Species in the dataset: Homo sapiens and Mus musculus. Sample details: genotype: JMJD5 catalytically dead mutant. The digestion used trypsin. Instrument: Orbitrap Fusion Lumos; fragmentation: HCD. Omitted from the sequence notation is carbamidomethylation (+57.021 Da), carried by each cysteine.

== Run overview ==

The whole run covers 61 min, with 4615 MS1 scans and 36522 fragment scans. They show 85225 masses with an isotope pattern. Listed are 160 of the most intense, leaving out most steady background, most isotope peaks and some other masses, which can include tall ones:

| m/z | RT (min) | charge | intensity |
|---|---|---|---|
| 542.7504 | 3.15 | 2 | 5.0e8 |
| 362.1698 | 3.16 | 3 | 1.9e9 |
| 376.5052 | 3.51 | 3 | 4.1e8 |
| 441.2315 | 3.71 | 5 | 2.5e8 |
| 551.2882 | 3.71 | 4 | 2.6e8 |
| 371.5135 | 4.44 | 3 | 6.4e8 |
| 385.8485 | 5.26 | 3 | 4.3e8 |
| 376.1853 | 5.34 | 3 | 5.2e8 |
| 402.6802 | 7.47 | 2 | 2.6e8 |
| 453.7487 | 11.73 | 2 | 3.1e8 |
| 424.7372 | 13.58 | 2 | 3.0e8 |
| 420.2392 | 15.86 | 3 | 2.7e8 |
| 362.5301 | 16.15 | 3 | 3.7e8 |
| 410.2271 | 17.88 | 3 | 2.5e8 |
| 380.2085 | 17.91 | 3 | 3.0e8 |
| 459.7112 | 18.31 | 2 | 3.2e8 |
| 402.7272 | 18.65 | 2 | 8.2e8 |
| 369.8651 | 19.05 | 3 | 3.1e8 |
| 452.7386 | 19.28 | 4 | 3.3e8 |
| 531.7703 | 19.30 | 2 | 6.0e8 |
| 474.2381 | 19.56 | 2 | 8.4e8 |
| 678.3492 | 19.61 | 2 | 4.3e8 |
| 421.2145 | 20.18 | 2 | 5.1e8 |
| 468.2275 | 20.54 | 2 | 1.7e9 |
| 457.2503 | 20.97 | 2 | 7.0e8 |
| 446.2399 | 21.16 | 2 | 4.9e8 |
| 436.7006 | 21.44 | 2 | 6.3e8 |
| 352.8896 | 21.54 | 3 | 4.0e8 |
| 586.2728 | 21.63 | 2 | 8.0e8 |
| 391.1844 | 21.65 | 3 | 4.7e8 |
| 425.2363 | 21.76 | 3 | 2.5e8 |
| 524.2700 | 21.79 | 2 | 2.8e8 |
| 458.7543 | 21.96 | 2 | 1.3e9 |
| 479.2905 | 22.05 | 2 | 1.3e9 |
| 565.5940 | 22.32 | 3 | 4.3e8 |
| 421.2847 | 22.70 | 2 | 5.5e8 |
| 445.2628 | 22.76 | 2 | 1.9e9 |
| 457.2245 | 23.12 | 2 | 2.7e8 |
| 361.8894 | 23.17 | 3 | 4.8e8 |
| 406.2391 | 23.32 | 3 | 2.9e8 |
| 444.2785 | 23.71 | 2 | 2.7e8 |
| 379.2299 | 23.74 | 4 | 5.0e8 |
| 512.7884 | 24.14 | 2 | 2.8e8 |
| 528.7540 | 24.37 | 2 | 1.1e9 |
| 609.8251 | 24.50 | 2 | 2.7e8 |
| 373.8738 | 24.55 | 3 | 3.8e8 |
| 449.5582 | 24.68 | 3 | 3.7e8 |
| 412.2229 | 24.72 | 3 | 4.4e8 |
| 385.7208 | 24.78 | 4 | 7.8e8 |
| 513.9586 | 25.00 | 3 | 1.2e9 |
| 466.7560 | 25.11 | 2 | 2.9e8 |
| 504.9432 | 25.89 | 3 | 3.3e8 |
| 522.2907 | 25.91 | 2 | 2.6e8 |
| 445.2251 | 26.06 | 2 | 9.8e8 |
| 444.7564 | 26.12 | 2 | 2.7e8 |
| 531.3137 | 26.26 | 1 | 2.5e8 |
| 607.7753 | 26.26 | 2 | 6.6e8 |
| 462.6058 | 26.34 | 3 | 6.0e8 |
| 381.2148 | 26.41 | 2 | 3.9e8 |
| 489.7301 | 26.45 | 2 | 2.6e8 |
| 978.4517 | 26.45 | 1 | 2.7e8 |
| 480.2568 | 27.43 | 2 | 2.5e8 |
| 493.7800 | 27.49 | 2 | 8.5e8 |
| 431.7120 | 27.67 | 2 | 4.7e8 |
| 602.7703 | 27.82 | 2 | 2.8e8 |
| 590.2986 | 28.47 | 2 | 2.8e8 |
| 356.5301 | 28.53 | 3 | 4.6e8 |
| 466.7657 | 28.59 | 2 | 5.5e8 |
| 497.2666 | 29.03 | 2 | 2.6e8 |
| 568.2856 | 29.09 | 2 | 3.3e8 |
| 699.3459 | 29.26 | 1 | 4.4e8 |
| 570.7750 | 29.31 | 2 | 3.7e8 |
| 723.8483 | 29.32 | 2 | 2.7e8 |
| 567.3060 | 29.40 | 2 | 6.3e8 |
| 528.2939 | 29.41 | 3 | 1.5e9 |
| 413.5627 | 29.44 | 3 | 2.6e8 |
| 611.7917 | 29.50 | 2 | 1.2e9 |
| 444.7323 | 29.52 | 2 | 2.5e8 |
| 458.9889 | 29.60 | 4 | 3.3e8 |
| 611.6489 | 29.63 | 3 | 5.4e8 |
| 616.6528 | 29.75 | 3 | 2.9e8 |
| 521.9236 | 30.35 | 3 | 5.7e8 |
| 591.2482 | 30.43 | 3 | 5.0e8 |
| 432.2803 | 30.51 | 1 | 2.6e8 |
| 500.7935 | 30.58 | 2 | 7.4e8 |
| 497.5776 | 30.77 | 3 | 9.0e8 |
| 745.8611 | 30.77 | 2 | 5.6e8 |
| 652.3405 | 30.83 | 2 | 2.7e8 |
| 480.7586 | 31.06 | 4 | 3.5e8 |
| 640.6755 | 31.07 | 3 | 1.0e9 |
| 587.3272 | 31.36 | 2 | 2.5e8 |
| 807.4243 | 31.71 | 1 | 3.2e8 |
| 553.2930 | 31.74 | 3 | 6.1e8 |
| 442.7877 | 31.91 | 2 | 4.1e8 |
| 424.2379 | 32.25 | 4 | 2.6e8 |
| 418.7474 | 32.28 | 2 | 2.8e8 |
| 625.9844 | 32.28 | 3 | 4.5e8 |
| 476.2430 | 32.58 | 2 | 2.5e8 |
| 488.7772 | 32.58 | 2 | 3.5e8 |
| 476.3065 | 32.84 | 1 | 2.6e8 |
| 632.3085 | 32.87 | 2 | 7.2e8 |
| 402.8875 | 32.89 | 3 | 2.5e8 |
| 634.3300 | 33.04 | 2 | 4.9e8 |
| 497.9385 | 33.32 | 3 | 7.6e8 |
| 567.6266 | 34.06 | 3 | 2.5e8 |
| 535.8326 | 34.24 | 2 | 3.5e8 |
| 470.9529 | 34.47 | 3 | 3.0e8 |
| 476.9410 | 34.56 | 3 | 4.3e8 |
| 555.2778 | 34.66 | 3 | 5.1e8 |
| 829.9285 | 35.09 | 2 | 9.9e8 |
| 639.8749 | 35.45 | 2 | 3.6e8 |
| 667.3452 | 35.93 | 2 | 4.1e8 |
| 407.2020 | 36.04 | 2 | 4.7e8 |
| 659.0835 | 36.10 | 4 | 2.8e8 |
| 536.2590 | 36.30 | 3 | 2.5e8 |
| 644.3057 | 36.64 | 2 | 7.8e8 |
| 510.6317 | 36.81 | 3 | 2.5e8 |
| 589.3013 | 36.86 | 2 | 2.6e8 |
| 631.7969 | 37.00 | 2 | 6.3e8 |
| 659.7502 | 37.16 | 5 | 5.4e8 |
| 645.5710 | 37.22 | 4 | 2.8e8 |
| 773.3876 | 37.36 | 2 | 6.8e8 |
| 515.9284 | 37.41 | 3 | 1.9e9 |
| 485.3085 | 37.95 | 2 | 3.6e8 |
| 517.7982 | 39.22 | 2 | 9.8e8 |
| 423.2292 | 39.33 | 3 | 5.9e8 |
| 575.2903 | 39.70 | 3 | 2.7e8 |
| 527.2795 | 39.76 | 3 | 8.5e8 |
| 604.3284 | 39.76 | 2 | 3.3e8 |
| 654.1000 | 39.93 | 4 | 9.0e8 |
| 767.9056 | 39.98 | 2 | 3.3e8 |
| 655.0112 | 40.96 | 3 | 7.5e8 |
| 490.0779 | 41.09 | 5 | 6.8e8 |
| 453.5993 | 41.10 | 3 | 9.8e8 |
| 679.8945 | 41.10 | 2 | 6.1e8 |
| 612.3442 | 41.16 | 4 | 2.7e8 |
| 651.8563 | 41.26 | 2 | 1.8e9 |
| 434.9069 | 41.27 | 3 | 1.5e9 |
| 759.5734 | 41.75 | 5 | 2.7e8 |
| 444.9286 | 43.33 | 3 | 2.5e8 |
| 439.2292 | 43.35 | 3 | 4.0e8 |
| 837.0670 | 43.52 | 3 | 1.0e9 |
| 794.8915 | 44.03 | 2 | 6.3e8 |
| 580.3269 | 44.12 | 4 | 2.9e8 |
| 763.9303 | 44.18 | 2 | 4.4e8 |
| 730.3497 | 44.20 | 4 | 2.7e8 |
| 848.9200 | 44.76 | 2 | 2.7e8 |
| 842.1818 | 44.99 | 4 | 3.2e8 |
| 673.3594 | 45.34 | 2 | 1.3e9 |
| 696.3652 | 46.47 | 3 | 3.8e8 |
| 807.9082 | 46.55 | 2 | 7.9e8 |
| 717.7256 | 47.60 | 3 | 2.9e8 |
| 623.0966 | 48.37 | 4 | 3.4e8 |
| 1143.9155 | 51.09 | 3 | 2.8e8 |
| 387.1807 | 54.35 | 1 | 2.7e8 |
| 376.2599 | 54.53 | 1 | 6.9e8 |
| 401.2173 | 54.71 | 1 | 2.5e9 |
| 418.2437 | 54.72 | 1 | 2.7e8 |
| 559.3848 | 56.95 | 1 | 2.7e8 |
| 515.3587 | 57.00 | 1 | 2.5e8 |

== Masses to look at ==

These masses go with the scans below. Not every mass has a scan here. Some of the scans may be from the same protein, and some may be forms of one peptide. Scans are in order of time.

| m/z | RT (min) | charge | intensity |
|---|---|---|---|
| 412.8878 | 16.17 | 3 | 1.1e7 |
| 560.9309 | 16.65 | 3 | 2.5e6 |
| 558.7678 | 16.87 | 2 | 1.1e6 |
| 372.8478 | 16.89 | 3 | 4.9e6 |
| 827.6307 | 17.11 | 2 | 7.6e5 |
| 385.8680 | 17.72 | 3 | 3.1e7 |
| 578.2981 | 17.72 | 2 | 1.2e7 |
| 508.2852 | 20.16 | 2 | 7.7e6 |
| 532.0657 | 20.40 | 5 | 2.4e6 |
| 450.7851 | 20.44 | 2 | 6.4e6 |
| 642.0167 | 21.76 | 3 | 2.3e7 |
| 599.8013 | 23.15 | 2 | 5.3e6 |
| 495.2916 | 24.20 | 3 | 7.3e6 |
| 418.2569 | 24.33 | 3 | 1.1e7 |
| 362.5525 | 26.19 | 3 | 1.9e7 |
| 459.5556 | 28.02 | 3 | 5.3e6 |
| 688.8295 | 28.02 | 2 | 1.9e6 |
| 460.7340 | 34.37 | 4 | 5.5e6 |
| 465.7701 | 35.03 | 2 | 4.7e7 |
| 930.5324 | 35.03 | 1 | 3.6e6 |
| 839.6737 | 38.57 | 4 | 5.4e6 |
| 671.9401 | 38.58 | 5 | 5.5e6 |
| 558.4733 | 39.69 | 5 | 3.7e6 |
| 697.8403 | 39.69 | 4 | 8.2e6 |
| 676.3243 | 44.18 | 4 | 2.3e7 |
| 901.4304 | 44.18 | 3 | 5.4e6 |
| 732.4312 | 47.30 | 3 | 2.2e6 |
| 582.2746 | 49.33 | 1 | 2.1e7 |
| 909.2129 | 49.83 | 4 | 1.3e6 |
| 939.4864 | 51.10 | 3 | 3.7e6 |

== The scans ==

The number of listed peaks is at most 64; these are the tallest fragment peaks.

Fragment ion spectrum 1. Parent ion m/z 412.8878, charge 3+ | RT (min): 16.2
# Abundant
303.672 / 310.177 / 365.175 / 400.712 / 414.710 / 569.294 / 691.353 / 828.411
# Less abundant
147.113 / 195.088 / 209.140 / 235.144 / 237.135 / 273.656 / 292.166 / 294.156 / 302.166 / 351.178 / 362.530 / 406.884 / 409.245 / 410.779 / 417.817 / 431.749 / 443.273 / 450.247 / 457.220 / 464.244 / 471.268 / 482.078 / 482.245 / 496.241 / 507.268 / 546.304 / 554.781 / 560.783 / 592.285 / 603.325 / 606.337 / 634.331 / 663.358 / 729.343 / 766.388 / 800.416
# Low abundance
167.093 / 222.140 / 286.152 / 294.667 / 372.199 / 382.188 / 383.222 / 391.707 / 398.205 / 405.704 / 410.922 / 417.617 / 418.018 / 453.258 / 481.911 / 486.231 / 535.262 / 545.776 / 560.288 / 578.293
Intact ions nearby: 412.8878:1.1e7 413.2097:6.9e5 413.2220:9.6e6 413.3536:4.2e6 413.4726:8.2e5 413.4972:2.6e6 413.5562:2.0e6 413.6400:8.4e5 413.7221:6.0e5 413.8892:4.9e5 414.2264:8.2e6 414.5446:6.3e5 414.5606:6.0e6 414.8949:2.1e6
Interpreted peaks: 147.11 y_1+; 310.18 y_2+; 409.25 y_3+; 546.30 y_4+; 273.66 y_4++; 603.33 y_5+; 302.17 y_5++; 766.39 y_6+; 569.29 y_10++; 471.27 b_5+; 634.33 b_6+; 691.35 b_7+; 828.41 b_8+; 414.71 b_8++; 464.24 b_9++; 545.78 b_10++; 292.17 y_2-H2O+; 560.29 y_10-H2O++; 560.78 y_10-NH3++; 453.26 b_5-H2O+; 405.70 b_8-H2O++; 443.27 a_5+; 606.34 a_6+; 663.36 a_7+; 800.42 a_8+; 406.88 precursor-H2O+++; 167.09 int GH-CO; 195.09 int GH; 209.14 int HV-CO; 237.14 int HV; 294.16 int GHV; 372.20 int GRGT; 457.22 int YGHV
Best hit: VGRGTYGHVYK
Confidence: 99%

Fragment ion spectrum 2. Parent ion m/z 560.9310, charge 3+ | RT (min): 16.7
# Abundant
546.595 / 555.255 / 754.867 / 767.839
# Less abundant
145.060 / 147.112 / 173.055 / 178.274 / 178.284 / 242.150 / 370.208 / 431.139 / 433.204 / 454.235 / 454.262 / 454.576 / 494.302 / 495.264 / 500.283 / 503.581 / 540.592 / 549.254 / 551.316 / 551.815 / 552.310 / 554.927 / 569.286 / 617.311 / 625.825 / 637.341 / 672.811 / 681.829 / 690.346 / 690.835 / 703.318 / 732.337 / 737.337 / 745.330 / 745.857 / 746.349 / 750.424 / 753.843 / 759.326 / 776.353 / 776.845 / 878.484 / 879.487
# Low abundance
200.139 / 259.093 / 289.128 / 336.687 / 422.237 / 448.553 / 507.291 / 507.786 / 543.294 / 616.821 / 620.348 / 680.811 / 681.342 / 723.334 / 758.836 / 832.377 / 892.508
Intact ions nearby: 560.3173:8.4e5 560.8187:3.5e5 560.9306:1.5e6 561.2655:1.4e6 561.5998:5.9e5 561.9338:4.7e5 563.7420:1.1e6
Interpreted peaks: 147.11 y_1+; 569.29 y_10++; 625.83 y_11++; 690.35 y_12++; 754.87 y_13++; 503.58 y_13+++; 173.06 b_1+; 431.14 b_3+; 703.32 b_12++; 767.84 b_13++; 616.82 y_11-H2O++; 617.31 y_11-NH3++; 681.34 y_12-H2O++; 681.83 y_12-NH3++; 745.86 y_13-H2O++; 746.35 y_13-NH3++; 758.84 b_13-H2O++; 759.33 b_13-NH3++; 145.06 a_1+; 554.93 precursor-H2O+++; 555.26 precursor-NH3+++; 259.09 int EE
Best hit: [Carbamyl]-EEELSRNSRSSSEK
Confidence: 40%

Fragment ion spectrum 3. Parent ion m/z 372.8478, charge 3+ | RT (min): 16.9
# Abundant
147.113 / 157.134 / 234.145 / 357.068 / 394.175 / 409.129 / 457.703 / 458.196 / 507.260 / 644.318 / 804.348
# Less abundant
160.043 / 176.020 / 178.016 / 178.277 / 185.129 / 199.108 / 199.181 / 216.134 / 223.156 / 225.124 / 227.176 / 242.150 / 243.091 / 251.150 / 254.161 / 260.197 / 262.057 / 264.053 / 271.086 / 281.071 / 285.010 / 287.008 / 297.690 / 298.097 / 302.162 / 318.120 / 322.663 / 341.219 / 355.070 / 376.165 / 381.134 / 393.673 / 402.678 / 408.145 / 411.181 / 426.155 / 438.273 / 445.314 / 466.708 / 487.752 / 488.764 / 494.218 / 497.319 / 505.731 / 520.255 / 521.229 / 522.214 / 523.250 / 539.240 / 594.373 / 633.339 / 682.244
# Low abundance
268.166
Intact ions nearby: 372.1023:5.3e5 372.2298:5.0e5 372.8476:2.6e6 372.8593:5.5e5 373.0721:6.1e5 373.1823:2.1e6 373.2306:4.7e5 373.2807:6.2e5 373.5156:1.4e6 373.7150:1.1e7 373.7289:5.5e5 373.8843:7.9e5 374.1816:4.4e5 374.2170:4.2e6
Interpreted peaks: 147.11 y_1+; 234.15 y_2+; 394.18 y_3+; 507.26 y_4+; 644.32 y_5+; 322.66 y_5++; 804.35 y_6+; 402.68 y_6++; 466.71 y_7++; 523.25 y_8++; 185.13 b_2+; 216.13 y_2-H2O+; 376.17 y_3-H2O+; 393.67 y_6-H2O++; 457.70 y_7-H2O++; 458.20 y_7-NH3++; 157.13 a_2+; 223.16 int HI-CO; 242.15 int LQ; 251.15 int HI; 298.10 int CH; 411.18 int CHI; 426.16 int QCH; 539.24 int LQCH
Best hit: ALQCHICSK
Confidence: 99%

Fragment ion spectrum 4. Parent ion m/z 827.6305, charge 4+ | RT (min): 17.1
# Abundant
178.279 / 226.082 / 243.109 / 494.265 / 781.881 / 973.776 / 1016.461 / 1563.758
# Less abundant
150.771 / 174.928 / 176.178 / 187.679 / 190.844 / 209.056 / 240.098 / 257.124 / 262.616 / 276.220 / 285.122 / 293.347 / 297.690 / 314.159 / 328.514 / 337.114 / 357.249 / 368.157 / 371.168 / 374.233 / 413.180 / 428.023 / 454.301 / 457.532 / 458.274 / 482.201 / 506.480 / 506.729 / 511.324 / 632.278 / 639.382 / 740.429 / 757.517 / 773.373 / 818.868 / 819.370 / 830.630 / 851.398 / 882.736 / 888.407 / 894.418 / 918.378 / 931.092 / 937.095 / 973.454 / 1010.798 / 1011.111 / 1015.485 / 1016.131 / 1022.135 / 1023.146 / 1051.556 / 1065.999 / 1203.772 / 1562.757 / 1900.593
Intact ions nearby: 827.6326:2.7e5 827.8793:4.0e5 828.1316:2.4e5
Interpreted peaks: 357.25 y_3+; 454.30 y_4+; 511.32 y_5+; 639.38 y_6+; 740.43 y_7+; 1051.56 y_10+; 1562.76 y_15+; 781.88 y_15++; 851.40 y_25+++; 1022.14 y_29+++; 243.11 b_2+; 371.17 b_3+; 773.37 y_15-NH3++; 226.08 b_2-NH3+; 482.20 b_4-NH3+; 413.18 int SSHT; 1563.76 y_15+ iso1
Best hit: NQQQQQGNNHTNGTGHPGNQDSSHTQGPPLK with an M+1 precursor
Confidence: 70%
Next best: NQQQQQGNNHTN[Deamidated]GTGHPGNQDSSHTQGPPLK, 20%

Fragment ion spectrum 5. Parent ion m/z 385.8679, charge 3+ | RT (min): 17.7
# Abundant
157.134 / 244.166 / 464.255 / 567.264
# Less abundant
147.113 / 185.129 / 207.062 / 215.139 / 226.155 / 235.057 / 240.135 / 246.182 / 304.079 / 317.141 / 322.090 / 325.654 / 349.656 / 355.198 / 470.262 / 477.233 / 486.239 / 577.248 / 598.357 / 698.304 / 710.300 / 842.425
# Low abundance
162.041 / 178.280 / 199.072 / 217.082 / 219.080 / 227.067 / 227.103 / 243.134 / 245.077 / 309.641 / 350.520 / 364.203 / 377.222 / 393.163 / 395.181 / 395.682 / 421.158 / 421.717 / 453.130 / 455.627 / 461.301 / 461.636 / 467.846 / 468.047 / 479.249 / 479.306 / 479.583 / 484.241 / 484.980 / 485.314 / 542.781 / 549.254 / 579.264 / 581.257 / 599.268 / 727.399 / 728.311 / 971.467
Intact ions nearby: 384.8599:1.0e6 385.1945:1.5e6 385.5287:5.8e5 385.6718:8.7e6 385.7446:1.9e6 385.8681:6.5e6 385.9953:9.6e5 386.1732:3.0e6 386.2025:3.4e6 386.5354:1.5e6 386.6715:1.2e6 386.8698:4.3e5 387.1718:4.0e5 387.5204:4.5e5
Interpreted peaks: 147.11 y_1+; 244.17 y_2+; 470.26 y_4+; 598.36 y_5+; 727.40 y_6+; 364.20 y_6++; 842.43 y_7+; 421.72 y_7++; 971.47 y_8+; 486.24 y_8++; 542.78 y_9++; 185.13 b_2+; 226.16 y_2-H2O+; 355.20 y_3-H2O+; 477.23 y_8-H2O++; 157.13 a_2+; 484.24 int EKPE
Best hit: ALEDEKPEPK
Confidence: 99%

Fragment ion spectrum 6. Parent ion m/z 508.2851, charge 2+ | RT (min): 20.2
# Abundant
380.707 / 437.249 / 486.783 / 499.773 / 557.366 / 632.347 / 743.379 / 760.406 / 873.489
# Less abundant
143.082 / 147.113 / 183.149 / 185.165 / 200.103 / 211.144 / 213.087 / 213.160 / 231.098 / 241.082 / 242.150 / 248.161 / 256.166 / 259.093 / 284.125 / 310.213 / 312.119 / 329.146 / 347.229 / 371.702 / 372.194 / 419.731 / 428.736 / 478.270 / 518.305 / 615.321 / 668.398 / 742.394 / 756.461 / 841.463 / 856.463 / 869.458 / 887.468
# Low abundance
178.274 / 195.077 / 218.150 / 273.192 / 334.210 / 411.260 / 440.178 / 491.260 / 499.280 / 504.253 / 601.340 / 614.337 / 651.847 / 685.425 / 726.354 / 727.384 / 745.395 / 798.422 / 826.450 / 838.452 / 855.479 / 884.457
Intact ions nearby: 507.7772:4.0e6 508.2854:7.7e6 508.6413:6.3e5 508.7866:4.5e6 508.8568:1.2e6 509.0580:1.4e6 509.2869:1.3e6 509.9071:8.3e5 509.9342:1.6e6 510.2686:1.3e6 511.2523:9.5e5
Interpreted peaks: 147.11 y_1+; 218.15 y_2+; 518.31 y_5+; 632.35 y_6+; 760.41 y_7+; 380.71 y_7++; 873.49 y_8+; 437.25 y_8++; 143.08 b_1+; 256.17 b_2+; 798.42 b_7+; 869.46 b_8+; 614.34 y_6-H2O+; 615.32 y_6-NH3+; 742.39 y_7-H2O+; 743.38 y_7-NH3+; 371.70 y_7-H2O++; 372.19 y_7-NH3++; 855.48 y_8-H2O+; 856.46 y_8-NH3+; 428.74 y_8-NH3++; 841.46 a_8+; 499.28 precursor-H2O++; 499.77 precursor-NH3++; 242.15 int LQ
Best hit: [Carbamyl]-VLQNGRSAK
Confidence: 85%

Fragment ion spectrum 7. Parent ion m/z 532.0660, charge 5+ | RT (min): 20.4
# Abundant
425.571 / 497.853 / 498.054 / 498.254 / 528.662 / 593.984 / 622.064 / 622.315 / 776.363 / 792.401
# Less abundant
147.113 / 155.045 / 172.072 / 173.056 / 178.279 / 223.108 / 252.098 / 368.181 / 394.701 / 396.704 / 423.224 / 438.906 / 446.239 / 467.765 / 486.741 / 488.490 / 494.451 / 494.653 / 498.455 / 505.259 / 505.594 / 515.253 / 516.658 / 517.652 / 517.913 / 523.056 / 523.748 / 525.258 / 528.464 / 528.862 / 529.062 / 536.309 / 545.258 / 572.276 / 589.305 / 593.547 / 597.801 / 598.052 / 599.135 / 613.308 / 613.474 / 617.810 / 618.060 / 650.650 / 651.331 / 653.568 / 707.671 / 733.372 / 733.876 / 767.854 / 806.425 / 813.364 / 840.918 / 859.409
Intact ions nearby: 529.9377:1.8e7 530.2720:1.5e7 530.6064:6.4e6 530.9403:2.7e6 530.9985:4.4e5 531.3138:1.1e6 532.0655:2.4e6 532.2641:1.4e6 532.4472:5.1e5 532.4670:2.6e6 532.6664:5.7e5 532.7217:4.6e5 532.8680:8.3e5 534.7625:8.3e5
Interpreted peaks: 147.11 y_1+; 423.22 y_3+; 536.31 y_4+; 651.33 y_5+; 394.70 y_6++; 486.74 y_8++; 515.25 y_9++; 572.28 y_10++; 776.36 y_14++; 517.91 y_14+++; 497.85 y_22^5; 172.07 b_2+; 505.26 b_14+++; 707.67 b_20+++; 767.85 y_14-NH3++; 155.05 b_2-NH3+; 252.10 b_3-NH3+; 528.46 precursor-H2O^5; 528.66 precursor-NH3^5; 498.05 y_22^5 iso1; 498.25 y_22^5 iso2; 498.46 y_22^5 iso3; 505.59 b_14+++ iso1; 528.86 precursor-NH3^5 iso1; 529.06 precursor-NH3^5 iso2
Best hit: GNPHTRNSIKPSSHNGPSHDIFEK
Confidence: 90%

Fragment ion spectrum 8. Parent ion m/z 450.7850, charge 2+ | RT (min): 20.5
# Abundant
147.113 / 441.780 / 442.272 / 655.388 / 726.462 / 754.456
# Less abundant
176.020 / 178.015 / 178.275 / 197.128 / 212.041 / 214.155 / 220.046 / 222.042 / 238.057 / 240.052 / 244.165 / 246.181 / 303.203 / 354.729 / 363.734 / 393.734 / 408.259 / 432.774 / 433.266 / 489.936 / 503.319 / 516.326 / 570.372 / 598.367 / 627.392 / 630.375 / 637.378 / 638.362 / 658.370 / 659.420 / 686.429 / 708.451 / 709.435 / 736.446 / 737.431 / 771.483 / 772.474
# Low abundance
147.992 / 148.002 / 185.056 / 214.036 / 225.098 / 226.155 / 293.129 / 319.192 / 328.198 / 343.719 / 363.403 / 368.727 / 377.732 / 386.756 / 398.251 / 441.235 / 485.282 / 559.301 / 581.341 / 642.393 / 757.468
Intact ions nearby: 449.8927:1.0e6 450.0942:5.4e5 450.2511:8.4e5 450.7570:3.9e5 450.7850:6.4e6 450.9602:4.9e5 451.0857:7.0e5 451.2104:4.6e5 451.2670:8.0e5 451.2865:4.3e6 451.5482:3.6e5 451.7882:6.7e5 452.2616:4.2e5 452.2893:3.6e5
Interpreted peaks: 147.11 y_1+; 246.18 y_2+; 303.20 y_3+; 503.32 y_5+; 659.42 y_6+; 386.76 y_7++; 398.25 b_3+; 485.28 b_4+; 598.37 b_5+; 655.39 b_6+; 328.20 b_6++; 754.46 b_7+; 377.73 b_7++; 642.39 y_6-NH3+; 581.34 b_5-NH3+; 637.38 b_6-H2O+; 638.36 b_6-NH3+; 319.19 b_6-H2O++; 736.45 b_7-H2O+; 737.43 b_7-NH3+; 368.73 b_7-H2O++; 214.16 a_2+; 570.37 a_5+; 627.39 a_6+; 726.46 a_7+; 441.78 precursor-H2O++; 442.27 precursor-NH3++
Best hit: QLRSLGVK
Confidence: 99%

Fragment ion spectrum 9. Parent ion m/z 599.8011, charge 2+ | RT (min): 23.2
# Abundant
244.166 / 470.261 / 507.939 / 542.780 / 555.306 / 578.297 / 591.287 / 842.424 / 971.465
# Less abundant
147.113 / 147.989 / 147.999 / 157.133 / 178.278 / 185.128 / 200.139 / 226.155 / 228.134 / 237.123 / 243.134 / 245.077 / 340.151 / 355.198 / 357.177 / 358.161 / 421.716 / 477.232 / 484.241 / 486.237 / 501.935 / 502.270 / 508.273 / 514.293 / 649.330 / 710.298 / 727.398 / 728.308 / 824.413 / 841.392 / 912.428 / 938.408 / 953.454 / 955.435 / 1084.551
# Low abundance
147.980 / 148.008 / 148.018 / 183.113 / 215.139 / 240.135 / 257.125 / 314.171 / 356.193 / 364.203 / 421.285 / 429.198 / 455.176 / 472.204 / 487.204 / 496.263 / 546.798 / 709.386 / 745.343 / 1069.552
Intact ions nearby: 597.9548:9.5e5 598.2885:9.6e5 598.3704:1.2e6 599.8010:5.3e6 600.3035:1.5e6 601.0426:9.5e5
Against scan 5, this peptide measures about 43.01 Da heavier. Recurring here: scan 5's y_4+, y_6+, y_6++, y_7+, y_7++, y_8+, y_8++ and y_9++. Moved by the same mass: that scan's b_2+ to 228.13.
Interpreted peaks: 147.11 y_1+; 244.17 y_2+; 470.26 y_4+; 727.40 y_6+; 364.20 y_6++; 842.42 y_7+; 421.72 y_7++; 971.47 y_8+; 486.24 y_8++; 1084.55 y_9+; 542.78 y_9++; 228.13 b_2+; 357.18 b_3+; 472.20 b_4+; 955.44 b_8+; 226.16 y_2-H2O+; 355.20 y_3-H2O+; 709.39 y_6-H2O+; 824.41 y_7-H2O+; 953.45 y_8-H2O+; 477.23 y_8-H2O++; 938.41 b_8-NH3+; 200.14 a_2+; 591.29 precursor-NH3++; 215.14 int LE-CO; 243.13 int LE; 245.08 int ED; 340.15 int LED-H2O; 358.16 int LED; 484.24 int EKPE; 487.20 int LEDE
Best hit: [Carbamyl]-ALEDEKPEPK
Confidence: 75%

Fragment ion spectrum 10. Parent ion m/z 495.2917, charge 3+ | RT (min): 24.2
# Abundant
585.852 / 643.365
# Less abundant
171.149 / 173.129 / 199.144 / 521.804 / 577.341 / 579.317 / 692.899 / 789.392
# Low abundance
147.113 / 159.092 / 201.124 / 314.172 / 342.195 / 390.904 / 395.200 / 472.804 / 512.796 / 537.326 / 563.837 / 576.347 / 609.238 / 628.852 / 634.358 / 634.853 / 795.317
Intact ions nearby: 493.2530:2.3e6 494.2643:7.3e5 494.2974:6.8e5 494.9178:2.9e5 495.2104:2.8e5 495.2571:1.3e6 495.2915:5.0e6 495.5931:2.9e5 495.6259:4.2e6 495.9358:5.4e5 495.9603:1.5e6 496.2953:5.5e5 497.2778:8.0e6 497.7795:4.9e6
Interpreted peaks: 147.11 y_1+; 472.80 y_8++; 537.33 y_9++; 585.85 y_10++; 390.90 y_10+++; 643.37 y_11++; 692.90 y_12++; 199.14 b_2+; 314.17 b_3+; 577.34 y_10-NH3++; 634.36 y_11-H2O++; 634.85 y_11-NH3++; 171.15 a_2+
Best hit: VVDPETGRTRLIK
Confidence: 99%

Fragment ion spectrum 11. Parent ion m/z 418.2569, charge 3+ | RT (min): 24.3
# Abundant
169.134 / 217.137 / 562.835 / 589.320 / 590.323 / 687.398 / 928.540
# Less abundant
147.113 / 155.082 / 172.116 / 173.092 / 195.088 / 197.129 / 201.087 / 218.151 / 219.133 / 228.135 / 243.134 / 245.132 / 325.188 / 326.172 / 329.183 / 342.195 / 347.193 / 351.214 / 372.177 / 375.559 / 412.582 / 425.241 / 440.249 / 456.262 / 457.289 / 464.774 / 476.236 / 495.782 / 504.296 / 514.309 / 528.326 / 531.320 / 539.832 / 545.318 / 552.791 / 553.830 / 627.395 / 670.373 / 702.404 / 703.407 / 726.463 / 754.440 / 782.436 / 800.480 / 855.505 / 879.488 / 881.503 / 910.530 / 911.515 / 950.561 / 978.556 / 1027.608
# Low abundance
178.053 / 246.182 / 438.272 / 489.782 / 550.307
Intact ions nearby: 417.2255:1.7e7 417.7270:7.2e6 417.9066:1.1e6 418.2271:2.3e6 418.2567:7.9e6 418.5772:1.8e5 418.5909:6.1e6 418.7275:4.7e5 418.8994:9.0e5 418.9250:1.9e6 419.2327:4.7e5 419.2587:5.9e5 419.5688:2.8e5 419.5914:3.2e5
Interpreted peaks: 147.11 y_1+; 246.18 y_2+; 687.40 y_6+; 800.48 y_7+; 928.54 y_8+; 464.77 y_8++; 1027.61 y_9+; 514.31 y_9++; 562.84 y_10++; 375.56 y_10+++; 504.30 b_9++; 553.83 b_10++; 670.37 y_6-NH3+; 911.52 y_8-NH3+; 456.26 y_8-NH3++; 495.78 b_9-NH3++; 545.32 b_10-NH3++; 412.58 precursor-NH3+++; 169.13 int PV-CO; 197.13 int PV; 228.14 int VQ; 325.19 int PVQ; 438.27 int PVQL
Best hit: KPVQLPRGMVK
Confidence: 99%

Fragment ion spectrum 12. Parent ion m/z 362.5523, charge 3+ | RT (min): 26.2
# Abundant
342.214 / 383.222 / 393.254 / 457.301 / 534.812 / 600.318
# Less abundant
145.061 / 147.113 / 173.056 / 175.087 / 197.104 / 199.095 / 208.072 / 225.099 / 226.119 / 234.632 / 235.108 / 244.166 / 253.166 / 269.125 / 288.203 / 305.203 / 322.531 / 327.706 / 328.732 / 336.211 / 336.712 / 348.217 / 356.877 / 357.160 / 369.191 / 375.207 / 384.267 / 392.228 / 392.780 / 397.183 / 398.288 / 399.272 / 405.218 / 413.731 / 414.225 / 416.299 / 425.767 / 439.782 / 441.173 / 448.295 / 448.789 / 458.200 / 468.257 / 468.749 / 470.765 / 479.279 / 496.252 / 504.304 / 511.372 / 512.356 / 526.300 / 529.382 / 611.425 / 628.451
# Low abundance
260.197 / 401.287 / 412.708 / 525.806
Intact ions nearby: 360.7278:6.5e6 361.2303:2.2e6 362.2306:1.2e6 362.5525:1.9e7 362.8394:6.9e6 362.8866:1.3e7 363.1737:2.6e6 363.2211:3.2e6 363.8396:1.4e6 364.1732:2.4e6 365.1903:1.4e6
Interpreted peaks: 147.11 y_1+; 260.20 y_2+; 416.30 y_3+; 529.38 y_4+; 628.45 y_5+; 392.78 y_6++; 457.30 y_7++; 305.20 y_7+++; 173.06 b_1+; 458.20 b_3+; 413.73 b_6++; 398.29 y_3-H2O+; 399.27 y_3-NH3+; 511.37 y_4-H2O+; 512.36 y_4-NH3+; 611.43 y_5-NH3+; 384.27 y_6-NH3++; 448.30 y_7-H2O++; 448.79 y_7-NH3++; 441.17 b_3-NH3+; 405.22 b_6-NH3++; 145.06 a_1+; 356.88 precursor-NH3+++
Best hit: [Carbamyl]-EERVIRLK
Confidence: 90%

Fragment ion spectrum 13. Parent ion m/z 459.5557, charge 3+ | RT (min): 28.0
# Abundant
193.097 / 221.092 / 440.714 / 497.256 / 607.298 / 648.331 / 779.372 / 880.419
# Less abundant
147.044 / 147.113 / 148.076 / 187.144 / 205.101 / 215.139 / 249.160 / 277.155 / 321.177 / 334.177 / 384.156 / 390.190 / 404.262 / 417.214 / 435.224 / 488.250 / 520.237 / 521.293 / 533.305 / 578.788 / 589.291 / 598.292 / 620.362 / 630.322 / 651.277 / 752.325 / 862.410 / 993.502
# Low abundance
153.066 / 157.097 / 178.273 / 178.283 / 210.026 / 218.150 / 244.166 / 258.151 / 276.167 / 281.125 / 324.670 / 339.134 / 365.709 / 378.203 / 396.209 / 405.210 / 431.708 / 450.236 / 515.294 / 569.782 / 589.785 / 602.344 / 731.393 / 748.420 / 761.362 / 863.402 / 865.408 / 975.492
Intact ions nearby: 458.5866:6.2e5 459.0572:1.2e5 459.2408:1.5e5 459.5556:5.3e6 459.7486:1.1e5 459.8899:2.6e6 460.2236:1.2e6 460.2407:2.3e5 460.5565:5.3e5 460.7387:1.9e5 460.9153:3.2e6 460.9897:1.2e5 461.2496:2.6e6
Interpreted peaks: 147.11 y_1+; 404.26 y_3+; 533.31 y_4+; 648.33 y_5+; 324.67 y_5++; 779.37 y_6+; 390.19 y_6++; 880.42 y_7+; 440.71 y_7++; 993.50 y_8+; 497.26 y_8++; 578.79 y_9++; 607.30 y_10++; 221.09 b_2+; 384.16 b_3+; 598.29 b_5+; 515.29 y_4-H2O+; 258.15 y_4-H2O++; 630.32 y_5-H2O+; 761.36 y_6-H2O+; 862.41 y_7-H2O+; 431.71 y_7-H2O++; 975.49 y_8-H2O+; 488.25 y_8-H2O++; 569.78 y_9-H2O++; 193.10 a_2+; 187.14 int LT-CO; 215.14 int LT; 249.16 int YL-CO; 277.16 int YL; 334.18 int GYL; 378.20 int YLT; 435.22 int GYLT
Best hit: YGYLTMDETRK
Confidence: 99%

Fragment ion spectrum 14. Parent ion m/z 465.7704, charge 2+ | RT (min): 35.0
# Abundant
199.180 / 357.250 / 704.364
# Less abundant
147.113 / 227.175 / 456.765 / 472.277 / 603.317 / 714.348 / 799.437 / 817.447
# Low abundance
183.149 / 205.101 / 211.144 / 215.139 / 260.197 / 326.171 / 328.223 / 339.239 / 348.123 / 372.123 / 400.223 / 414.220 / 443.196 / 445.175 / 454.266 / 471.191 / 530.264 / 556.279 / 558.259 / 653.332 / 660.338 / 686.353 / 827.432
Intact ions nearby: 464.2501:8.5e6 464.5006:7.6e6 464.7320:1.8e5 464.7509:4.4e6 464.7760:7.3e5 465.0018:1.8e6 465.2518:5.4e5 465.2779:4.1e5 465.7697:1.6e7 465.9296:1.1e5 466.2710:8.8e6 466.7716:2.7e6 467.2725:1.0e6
Interpreted peaks: 147.11 y_1+; 260.20 y_2+; 357.25 y_3+; 472.28 y_4+; 603.32 y_5+; 704.36 y_6+; 817.45 y_7+; 227.18 b_2+; 328.22 b_3+; 339.24 y_3-H2O+; 454.27 y_4-H2O+; 686.35 y_6-H2O+; 799.44 y_7-H2O+; 400.22 y_7-H2O++; 556.28 b_5-H2O+; 653.33 b_6-H2O+; 199.18 a_2+; 456.77 precursor-H2O++; 183.15 int PI-CO; 211.14 int PI; 215.14 int LT; 326.17 int DPI; 348.12 int TMD; 445.18 int TMDP
Best hit: LLTMDPIK
Confidence: 99%

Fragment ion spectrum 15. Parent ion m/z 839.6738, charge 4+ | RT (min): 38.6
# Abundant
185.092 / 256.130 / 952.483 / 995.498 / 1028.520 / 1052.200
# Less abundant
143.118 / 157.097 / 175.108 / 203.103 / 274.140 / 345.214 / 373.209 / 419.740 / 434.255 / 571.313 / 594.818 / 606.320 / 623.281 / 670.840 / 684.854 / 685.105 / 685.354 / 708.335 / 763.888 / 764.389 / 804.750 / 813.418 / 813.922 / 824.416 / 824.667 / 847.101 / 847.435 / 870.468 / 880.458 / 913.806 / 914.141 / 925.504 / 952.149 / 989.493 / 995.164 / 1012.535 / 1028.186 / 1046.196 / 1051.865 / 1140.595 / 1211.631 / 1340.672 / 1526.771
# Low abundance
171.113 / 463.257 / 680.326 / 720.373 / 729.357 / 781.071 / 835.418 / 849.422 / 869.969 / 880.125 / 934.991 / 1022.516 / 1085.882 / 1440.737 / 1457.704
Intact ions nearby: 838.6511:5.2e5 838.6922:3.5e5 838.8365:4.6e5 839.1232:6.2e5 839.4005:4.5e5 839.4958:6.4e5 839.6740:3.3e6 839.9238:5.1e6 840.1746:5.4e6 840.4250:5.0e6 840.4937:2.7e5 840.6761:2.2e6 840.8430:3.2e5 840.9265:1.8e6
Interpreted peaks: 434.26 y_3+; 571.31 y_4+; 419.74 y_7++; 925.50 y_8+; 463.26 y_8++; 1012.54 y_9+; 1140.60 y_10+; 1211.63 y_11+; 606.32 y_11++; 1340.67 y_12+; 670.84 y_12++; 720.37 y_13++; 1526.77 y_14+; 763.89 y_14++; 813.42 y_15++; 869.97 y_16++; 847.10 y_23+++; 880.13 y_24+++; 913.81 y_25+++; 952.15 y_26+++; 995.16 y_27+++; 1028.19 y_28+++; 1051.87 y_29+++; 203.10 b_2+; 274.14 b_3+; 373.21 b_4+; 185.09 b_2-H2O+; 256.13 b_3-H2O+; 175.11 a_2+; 345.21 a_4+; 835.42 precursor-NH3++++; 143.12 int AV-CO; 171.11 int AV; 764.39 y_14++ iso1; 813.92 y_15++ iso1; 847.44 y_23+++ iso1; 870.47 y_16++ iso1; 880.46 y_24+++ iso1; 952.48 y_26+++ iso1
Best hit: TTAVEDTVQAGRQMELVSVEAQSSPGLHMRK
Confidence: 99%

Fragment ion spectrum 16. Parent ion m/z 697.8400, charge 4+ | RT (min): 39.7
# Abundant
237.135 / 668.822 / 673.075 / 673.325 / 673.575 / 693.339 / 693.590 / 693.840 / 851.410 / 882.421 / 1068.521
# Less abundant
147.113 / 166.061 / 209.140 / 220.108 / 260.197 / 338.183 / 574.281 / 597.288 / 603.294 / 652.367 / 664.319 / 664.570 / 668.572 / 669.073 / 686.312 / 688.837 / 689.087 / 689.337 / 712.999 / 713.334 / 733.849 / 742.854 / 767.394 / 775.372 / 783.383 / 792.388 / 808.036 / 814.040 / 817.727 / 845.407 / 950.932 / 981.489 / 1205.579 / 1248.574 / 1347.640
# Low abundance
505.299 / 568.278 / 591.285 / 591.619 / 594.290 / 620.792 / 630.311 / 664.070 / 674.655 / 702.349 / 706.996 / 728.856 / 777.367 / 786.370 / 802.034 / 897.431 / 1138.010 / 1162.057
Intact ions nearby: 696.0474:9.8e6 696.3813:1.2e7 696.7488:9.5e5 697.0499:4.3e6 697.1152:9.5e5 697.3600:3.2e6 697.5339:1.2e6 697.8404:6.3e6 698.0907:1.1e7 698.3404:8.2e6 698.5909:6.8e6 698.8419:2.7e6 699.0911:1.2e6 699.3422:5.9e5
Interpreted peaks: 147.11 y_1+; 260.20 y_2+; 505.30 y_5+; 652.37 y_6+; 767.39 y_7+; 882.42 y_8+; 981.49 y_9+; 1068.52 y_10+; 1205.58 y_11+; 603.29 y_11++; 1162.06 y_20++; 817.73 y_21+++; 851.41 y_22+++; 673.08 y_23++++; 237.14 b_2+; 338.18 b_3+; 620.79 b_10++; 686.31 b_11++; 742.85 b_12++; 792.39 b_13++; 574.28 b_14+++; 674.66 b_17+++; 713.00 b_18+++; 594.29 y_11-H2O++; 733.85 b_12-H2O++; 783.38 b_13-H2O++; 209.14 a_2+; 693.34 precursor-H2O++++; 693.59 precursor-NH3++++; 673.33 y_23++++ iso1; 673.58 y_23++++ iso2; 693.84 precursor-NH3++++ iso1; 713.33 b_18+++ iso1
Best hit: VHTQELCSREMIVHSVDDFSSALK
Confidence: 99%

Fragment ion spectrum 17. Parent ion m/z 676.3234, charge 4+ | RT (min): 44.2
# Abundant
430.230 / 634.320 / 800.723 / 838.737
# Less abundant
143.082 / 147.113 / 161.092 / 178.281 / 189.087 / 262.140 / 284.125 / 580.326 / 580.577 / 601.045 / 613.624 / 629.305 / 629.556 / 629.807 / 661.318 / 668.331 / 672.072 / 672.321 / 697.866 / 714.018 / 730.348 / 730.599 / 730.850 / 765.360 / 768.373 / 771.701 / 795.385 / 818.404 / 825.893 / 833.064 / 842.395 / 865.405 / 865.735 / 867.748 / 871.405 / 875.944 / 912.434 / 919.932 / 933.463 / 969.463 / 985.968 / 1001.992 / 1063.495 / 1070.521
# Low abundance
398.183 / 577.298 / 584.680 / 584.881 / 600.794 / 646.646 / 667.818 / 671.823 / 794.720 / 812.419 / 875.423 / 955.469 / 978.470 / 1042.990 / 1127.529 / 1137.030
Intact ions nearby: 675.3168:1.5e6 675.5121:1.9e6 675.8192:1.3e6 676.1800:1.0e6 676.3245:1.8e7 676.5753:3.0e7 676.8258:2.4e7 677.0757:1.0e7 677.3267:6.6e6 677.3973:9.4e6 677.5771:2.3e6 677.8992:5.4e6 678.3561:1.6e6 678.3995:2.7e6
Interpreted peaks: 147.11 y_1+; 262.14 y_2+; 430.23 y_4+; 577.30 y_5+; 634.32 y_6+; 765.36 y_7+; 978.47 y_9+; 697.87 y_12++; 875.94 y_15++; 933.46 y_16++; 1001.99 y_17++; 668.33 y_17+++; 1070.52 y_18++; 714.02 y_18+++; 768.37 y_19+++; 800.72 y_20+++; 600.79 y_20++++; 838.74 y_21+++; 629.31 y_21++++; 867.75 y_22+++; 189.09 b_2+; 919.93 b_15++; 613.62 b_15+++; 969.46 b_16++; 646.65 b_16+++; 1063.50 b_18++; 1137.03 b_19++; 161.09 a_2+; 671.82 precursor-H2O++++; 672.07 precursor-NH3++++; 284.13 int PAD; 398.18 int PYH; 601.05 y_20++++ iso1; 629.56 y_21++++ iso1; 629.81 y_21++++ iso2; 672.32 precursor-NH3++++ iso1
Best hit: TSNPYHHDQLDRIFNVMGFPADK
Confidence: 99%

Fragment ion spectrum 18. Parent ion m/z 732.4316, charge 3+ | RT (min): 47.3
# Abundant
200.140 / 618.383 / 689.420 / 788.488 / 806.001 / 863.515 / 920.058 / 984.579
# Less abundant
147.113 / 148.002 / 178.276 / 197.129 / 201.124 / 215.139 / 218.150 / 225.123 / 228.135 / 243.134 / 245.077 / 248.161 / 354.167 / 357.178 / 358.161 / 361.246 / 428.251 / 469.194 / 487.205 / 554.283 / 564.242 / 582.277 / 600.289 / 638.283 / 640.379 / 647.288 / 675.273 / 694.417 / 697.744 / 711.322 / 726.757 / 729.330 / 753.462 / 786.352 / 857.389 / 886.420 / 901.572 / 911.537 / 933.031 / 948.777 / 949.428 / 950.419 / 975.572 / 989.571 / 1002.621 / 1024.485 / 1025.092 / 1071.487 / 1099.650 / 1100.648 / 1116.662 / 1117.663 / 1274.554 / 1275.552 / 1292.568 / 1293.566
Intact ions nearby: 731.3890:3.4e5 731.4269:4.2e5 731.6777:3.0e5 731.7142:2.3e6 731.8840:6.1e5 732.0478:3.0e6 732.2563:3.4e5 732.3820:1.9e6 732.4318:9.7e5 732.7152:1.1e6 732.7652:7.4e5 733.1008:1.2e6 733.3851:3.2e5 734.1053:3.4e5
Interpreted peaks: 147.11 y_1+; 218.15 y_2+; 806.00 y_14++; 863.52 y_15++; 920.06 y_16++; 984.58 y_17++; 694.42 y_18+++; 228.14 b_2+; 357.18 b_3+; 933.03 b_16++; 989.57 b_17++; 1025.09 b_18++; 201.12 y_2-NH3+; 911.54 y_16-NH3++; 975.57 y_17-H2O++; 200.14 a_2+; 726.76 precursor-NH3+++; 358.16 int ELN[Deamidated]
Best hit: NLELN[Deamidated]GLILRERDLTILAK
Confidence: 90%

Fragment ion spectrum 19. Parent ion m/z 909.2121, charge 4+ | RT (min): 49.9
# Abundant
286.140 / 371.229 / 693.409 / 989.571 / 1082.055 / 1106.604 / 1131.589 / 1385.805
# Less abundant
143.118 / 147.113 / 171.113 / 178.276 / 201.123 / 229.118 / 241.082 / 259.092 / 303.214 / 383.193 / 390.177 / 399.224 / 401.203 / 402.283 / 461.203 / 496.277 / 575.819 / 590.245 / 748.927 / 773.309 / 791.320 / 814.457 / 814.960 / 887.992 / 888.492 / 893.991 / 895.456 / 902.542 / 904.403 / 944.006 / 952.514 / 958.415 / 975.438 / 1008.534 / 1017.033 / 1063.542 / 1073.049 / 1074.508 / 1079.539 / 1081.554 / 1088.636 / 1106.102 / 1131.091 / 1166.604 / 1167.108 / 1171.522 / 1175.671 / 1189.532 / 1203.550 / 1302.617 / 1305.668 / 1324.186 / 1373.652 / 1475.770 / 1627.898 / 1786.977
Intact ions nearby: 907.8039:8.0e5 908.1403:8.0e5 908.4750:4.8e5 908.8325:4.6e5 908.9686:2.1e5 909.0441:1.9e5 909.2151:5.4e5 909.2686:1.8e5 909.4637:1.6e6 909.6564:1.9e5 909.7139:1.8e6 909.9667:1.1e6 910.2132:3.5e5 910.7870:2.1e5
Interpreted peaks: 147.11 y_1+; 303.21 y_2+; 402.28 y_3+; 902.54 y_8+; 989.57 y_9+; 1088.64 y_10+; 1175.67 y_11+; 1385.81 y_13+; 693.41 y_13++; 1627.90 y_15+; 814.46 y_15++; 887.99 y_16++; 952.51 y_17++; 1017.03 y_18++; 1081.55 y_19++; 1131.09 y_20++; 1166.60 y_21++; 171.11 b_2+; 286.14 b_3+; 399.22 b_4+; 496.28 b_5+; 1189.53 b_11+; 1302.62 b_12+; 1373.65 b_13+; 748.93 y_14-NH3++; 944.01 y_17-NH3++; 1073.05 y_19-NH3++; 1171.52 b_11-H2O+; 143.12 a_2+; 371.23 a_4+; 201.12 int LS; 229.12 int DI; 241.08 int EE-H2O; 259.09 int EE; 390.18 int FNQ; 461.20 int PSFE; 590.25 int PSFEE; 814.96 y_15++ iso1; 888.49 y_16++ iso1; 1082.06 y_19++ iso1; 1131.59 y_20++ iso1; 1167.11 y_21++ iso1
Best hit: AVDIPSFEESNIAVEEEFNQPLSVSNSSLVVRK
Confidence: 99%

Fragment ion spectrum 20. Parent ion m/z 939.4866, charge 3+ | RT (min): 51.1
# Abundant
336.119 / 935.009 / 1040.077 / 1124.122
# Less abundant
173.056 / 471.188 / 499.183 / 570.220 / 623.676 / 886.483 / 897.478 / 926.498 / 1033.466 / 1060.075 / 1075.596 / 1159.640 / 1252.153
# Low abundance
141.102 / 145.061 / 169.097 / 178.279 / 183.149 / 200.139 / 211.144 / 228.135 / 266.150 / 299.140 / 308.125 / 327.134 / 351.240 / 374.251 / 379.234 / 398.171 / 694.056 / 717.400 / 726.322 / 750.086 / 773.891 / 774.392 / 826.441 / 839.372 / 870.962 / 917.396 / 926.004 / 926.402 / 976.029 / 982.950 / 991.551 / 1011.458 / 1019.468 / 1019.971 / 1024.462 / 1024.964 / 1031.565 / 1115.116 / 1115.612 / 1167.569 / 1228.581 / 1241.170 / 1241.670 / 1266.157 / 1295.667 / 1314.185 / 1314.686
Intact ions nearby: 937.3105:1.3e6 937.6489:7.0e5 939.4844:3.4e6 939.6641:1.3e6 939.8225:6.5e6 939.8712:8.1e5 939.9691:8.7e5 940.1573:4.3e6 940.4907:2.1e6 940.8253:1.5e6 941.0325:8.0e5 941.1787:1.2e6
Interpreted peaks: 374.25 y_3+; 886.48 y_16++; 935.01 y_17++; 991.55 y_18++; 1040.08 y_19++; 1075.60 y_20++; 1124.12 y_21++; 1159.64 y_22++; 1241.17 y_23++; 173.06 b_1+; 336.12 b_2+; 499.18 b_3+; 570.22 b_4+; 200.14 y_2-H2O+; 926.00 y_17-H2O++; 926.50 y_17-NH3++; 1031.57 y_19-NH3++; 1115.12 y_21-H2O++; 1115.61 y_21-NH3++; 1314.19 y_24-NH3++; 145.06 a_1+; 308.13 a_2+; 471.19 a_3+; 141.10 int AP-CO; 169.10 int AP; 183.15 int PL-CO; 211.14 int PL; 266.15 int PAP; 299.14 int YY-CO; 327.13 int YY; 379.23 int PAPL; 398.17 int YYA; 1241.67 y_23++ iso1; 1314.69 y_24-NH3++ iso1
Best hit: [Carbamyl]-EYYAPAPLPPGVSGFLPWRTAERAK
Confidence: 40%

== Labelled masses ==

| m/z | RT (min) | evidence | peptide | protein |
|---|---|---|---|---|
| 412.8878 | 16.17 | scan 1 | VGRGTYGHVYK | CDK8 (or a close relative) |
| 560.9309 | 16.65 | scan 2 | [Carbamyl]-EEELSRNSRSSSEK (only a guess) | CEP78, if the peptide is right |
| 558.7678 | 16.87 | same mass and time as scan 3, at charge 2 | ALQCHICSK | STIL |
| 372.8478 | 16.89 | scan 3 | ALQCHICSK | STIL |
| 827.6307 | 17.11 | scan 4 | NQQQQQGNNHTNGTGHPGNQDSSHTQGPPLK with an M+1 precursor (uncertain) | CDK8 |
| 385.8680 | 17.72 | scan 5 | ALEDEKPEPK | CEP78 |
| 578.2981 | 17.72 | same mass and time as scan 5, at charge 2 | ALEDEKPEPK | CEP78 |
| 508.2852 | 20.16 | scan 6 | [Carbamyl]-VLQNGRSAK | CEP78 |
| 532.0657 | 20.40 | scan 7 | GNPHTRNSIKPSSHNGPSHDIFEK | STIL |
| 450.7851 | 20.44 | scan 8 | QLRSLGVK | STIL |
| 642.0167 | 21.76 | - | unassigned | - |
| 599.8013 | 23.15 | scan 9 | [Carbamyl]-ALEDEKPEPK (uncertain) | CEP78, if the peptide is right |
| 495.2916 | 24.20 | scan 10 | VVDPETGRTRLIK | ARL6IP4 |
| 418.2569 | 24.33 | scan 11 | KPVQLPRGMVK | CDK8 |
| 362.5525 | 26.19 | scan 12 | [Carbamyl]-EERVIRLK | CEP78 |
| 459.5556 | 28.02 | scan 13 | YGYLTMDETRK | STIL |
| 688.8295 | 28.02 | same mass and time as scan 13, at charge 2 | YGYLTMDETRK | STIL |
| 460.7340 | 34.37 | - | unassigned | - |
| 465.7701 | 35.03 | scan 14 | LLTMDPIK | CDK8 |
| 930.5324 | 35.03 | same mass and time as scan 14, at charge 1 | LLTMDPIK | CDK8 |
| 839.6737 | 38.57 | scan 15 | TTAVEDTVQAGRQMELVSVEAQSSPGLHMRK | STIL |
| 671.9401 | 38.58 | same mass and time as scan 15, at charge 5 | TTAVEDTVQAGRQMELVSVEAQSSPGLHMRK | STIL |
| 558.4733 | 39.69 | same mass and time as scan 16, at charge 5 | VHTQELCSREMIVHSVDDFSSALK | STIL |
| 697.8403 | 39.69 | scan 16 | VHTQELCSREMIVHSVDDFSSALK | STIL |
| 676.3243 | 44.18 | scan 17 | TSNPYHHDQLDRIFNVMGFPADK | CDK8 |
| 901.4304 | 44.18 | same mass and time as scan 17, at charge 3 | TSNPYHHDQLDRIFNVMGFPADK | CDK8 |
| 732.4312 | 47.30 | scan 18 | NLELN[Deamidated]GLILRERDLTILAK | CEP78 |
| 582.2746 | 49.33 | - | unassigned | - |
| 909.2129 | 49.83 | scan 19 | AVDIPSFEESNIAVEEEFNQPLSVSNSSLVVRK | STIL |
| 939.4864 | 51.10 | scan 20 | [Carbamyl]-EYYAPAPLPPGVSGFLPWRTAERAK (only a guess) | CEP78, if the peptide is right |

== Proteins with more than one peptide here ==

- Scans 1, 4, 11, 14 and 17: 5 peptides of Cyclin-dependent kinase 8 (CDK8, P49336). These scans cover residues 27-37, 119-129, 243-265, 315-322 and 372-402 of its 464 residues. 1 of the peptides could also come from a close relative.
- Scans 3, 7, 8, 13, 15, 16 and 19: 7 peptides of SCL-interrupting locus protein (STIL, Q15468). These scans cover residues 128-160, 233-243, 514-537, 756-786, 847-879 and 1001-1008 of its 1287 residues.
- Scans 5, 6, 12 and 18: 4 peptides of Centrosomal protein of 78 kDa (CEP78, Q5JTW2). These scans cover residues 124-142, 309-317, 472-479 and 579-588 of its 689 residues. Scans 2, 9 and 20 may belong here too.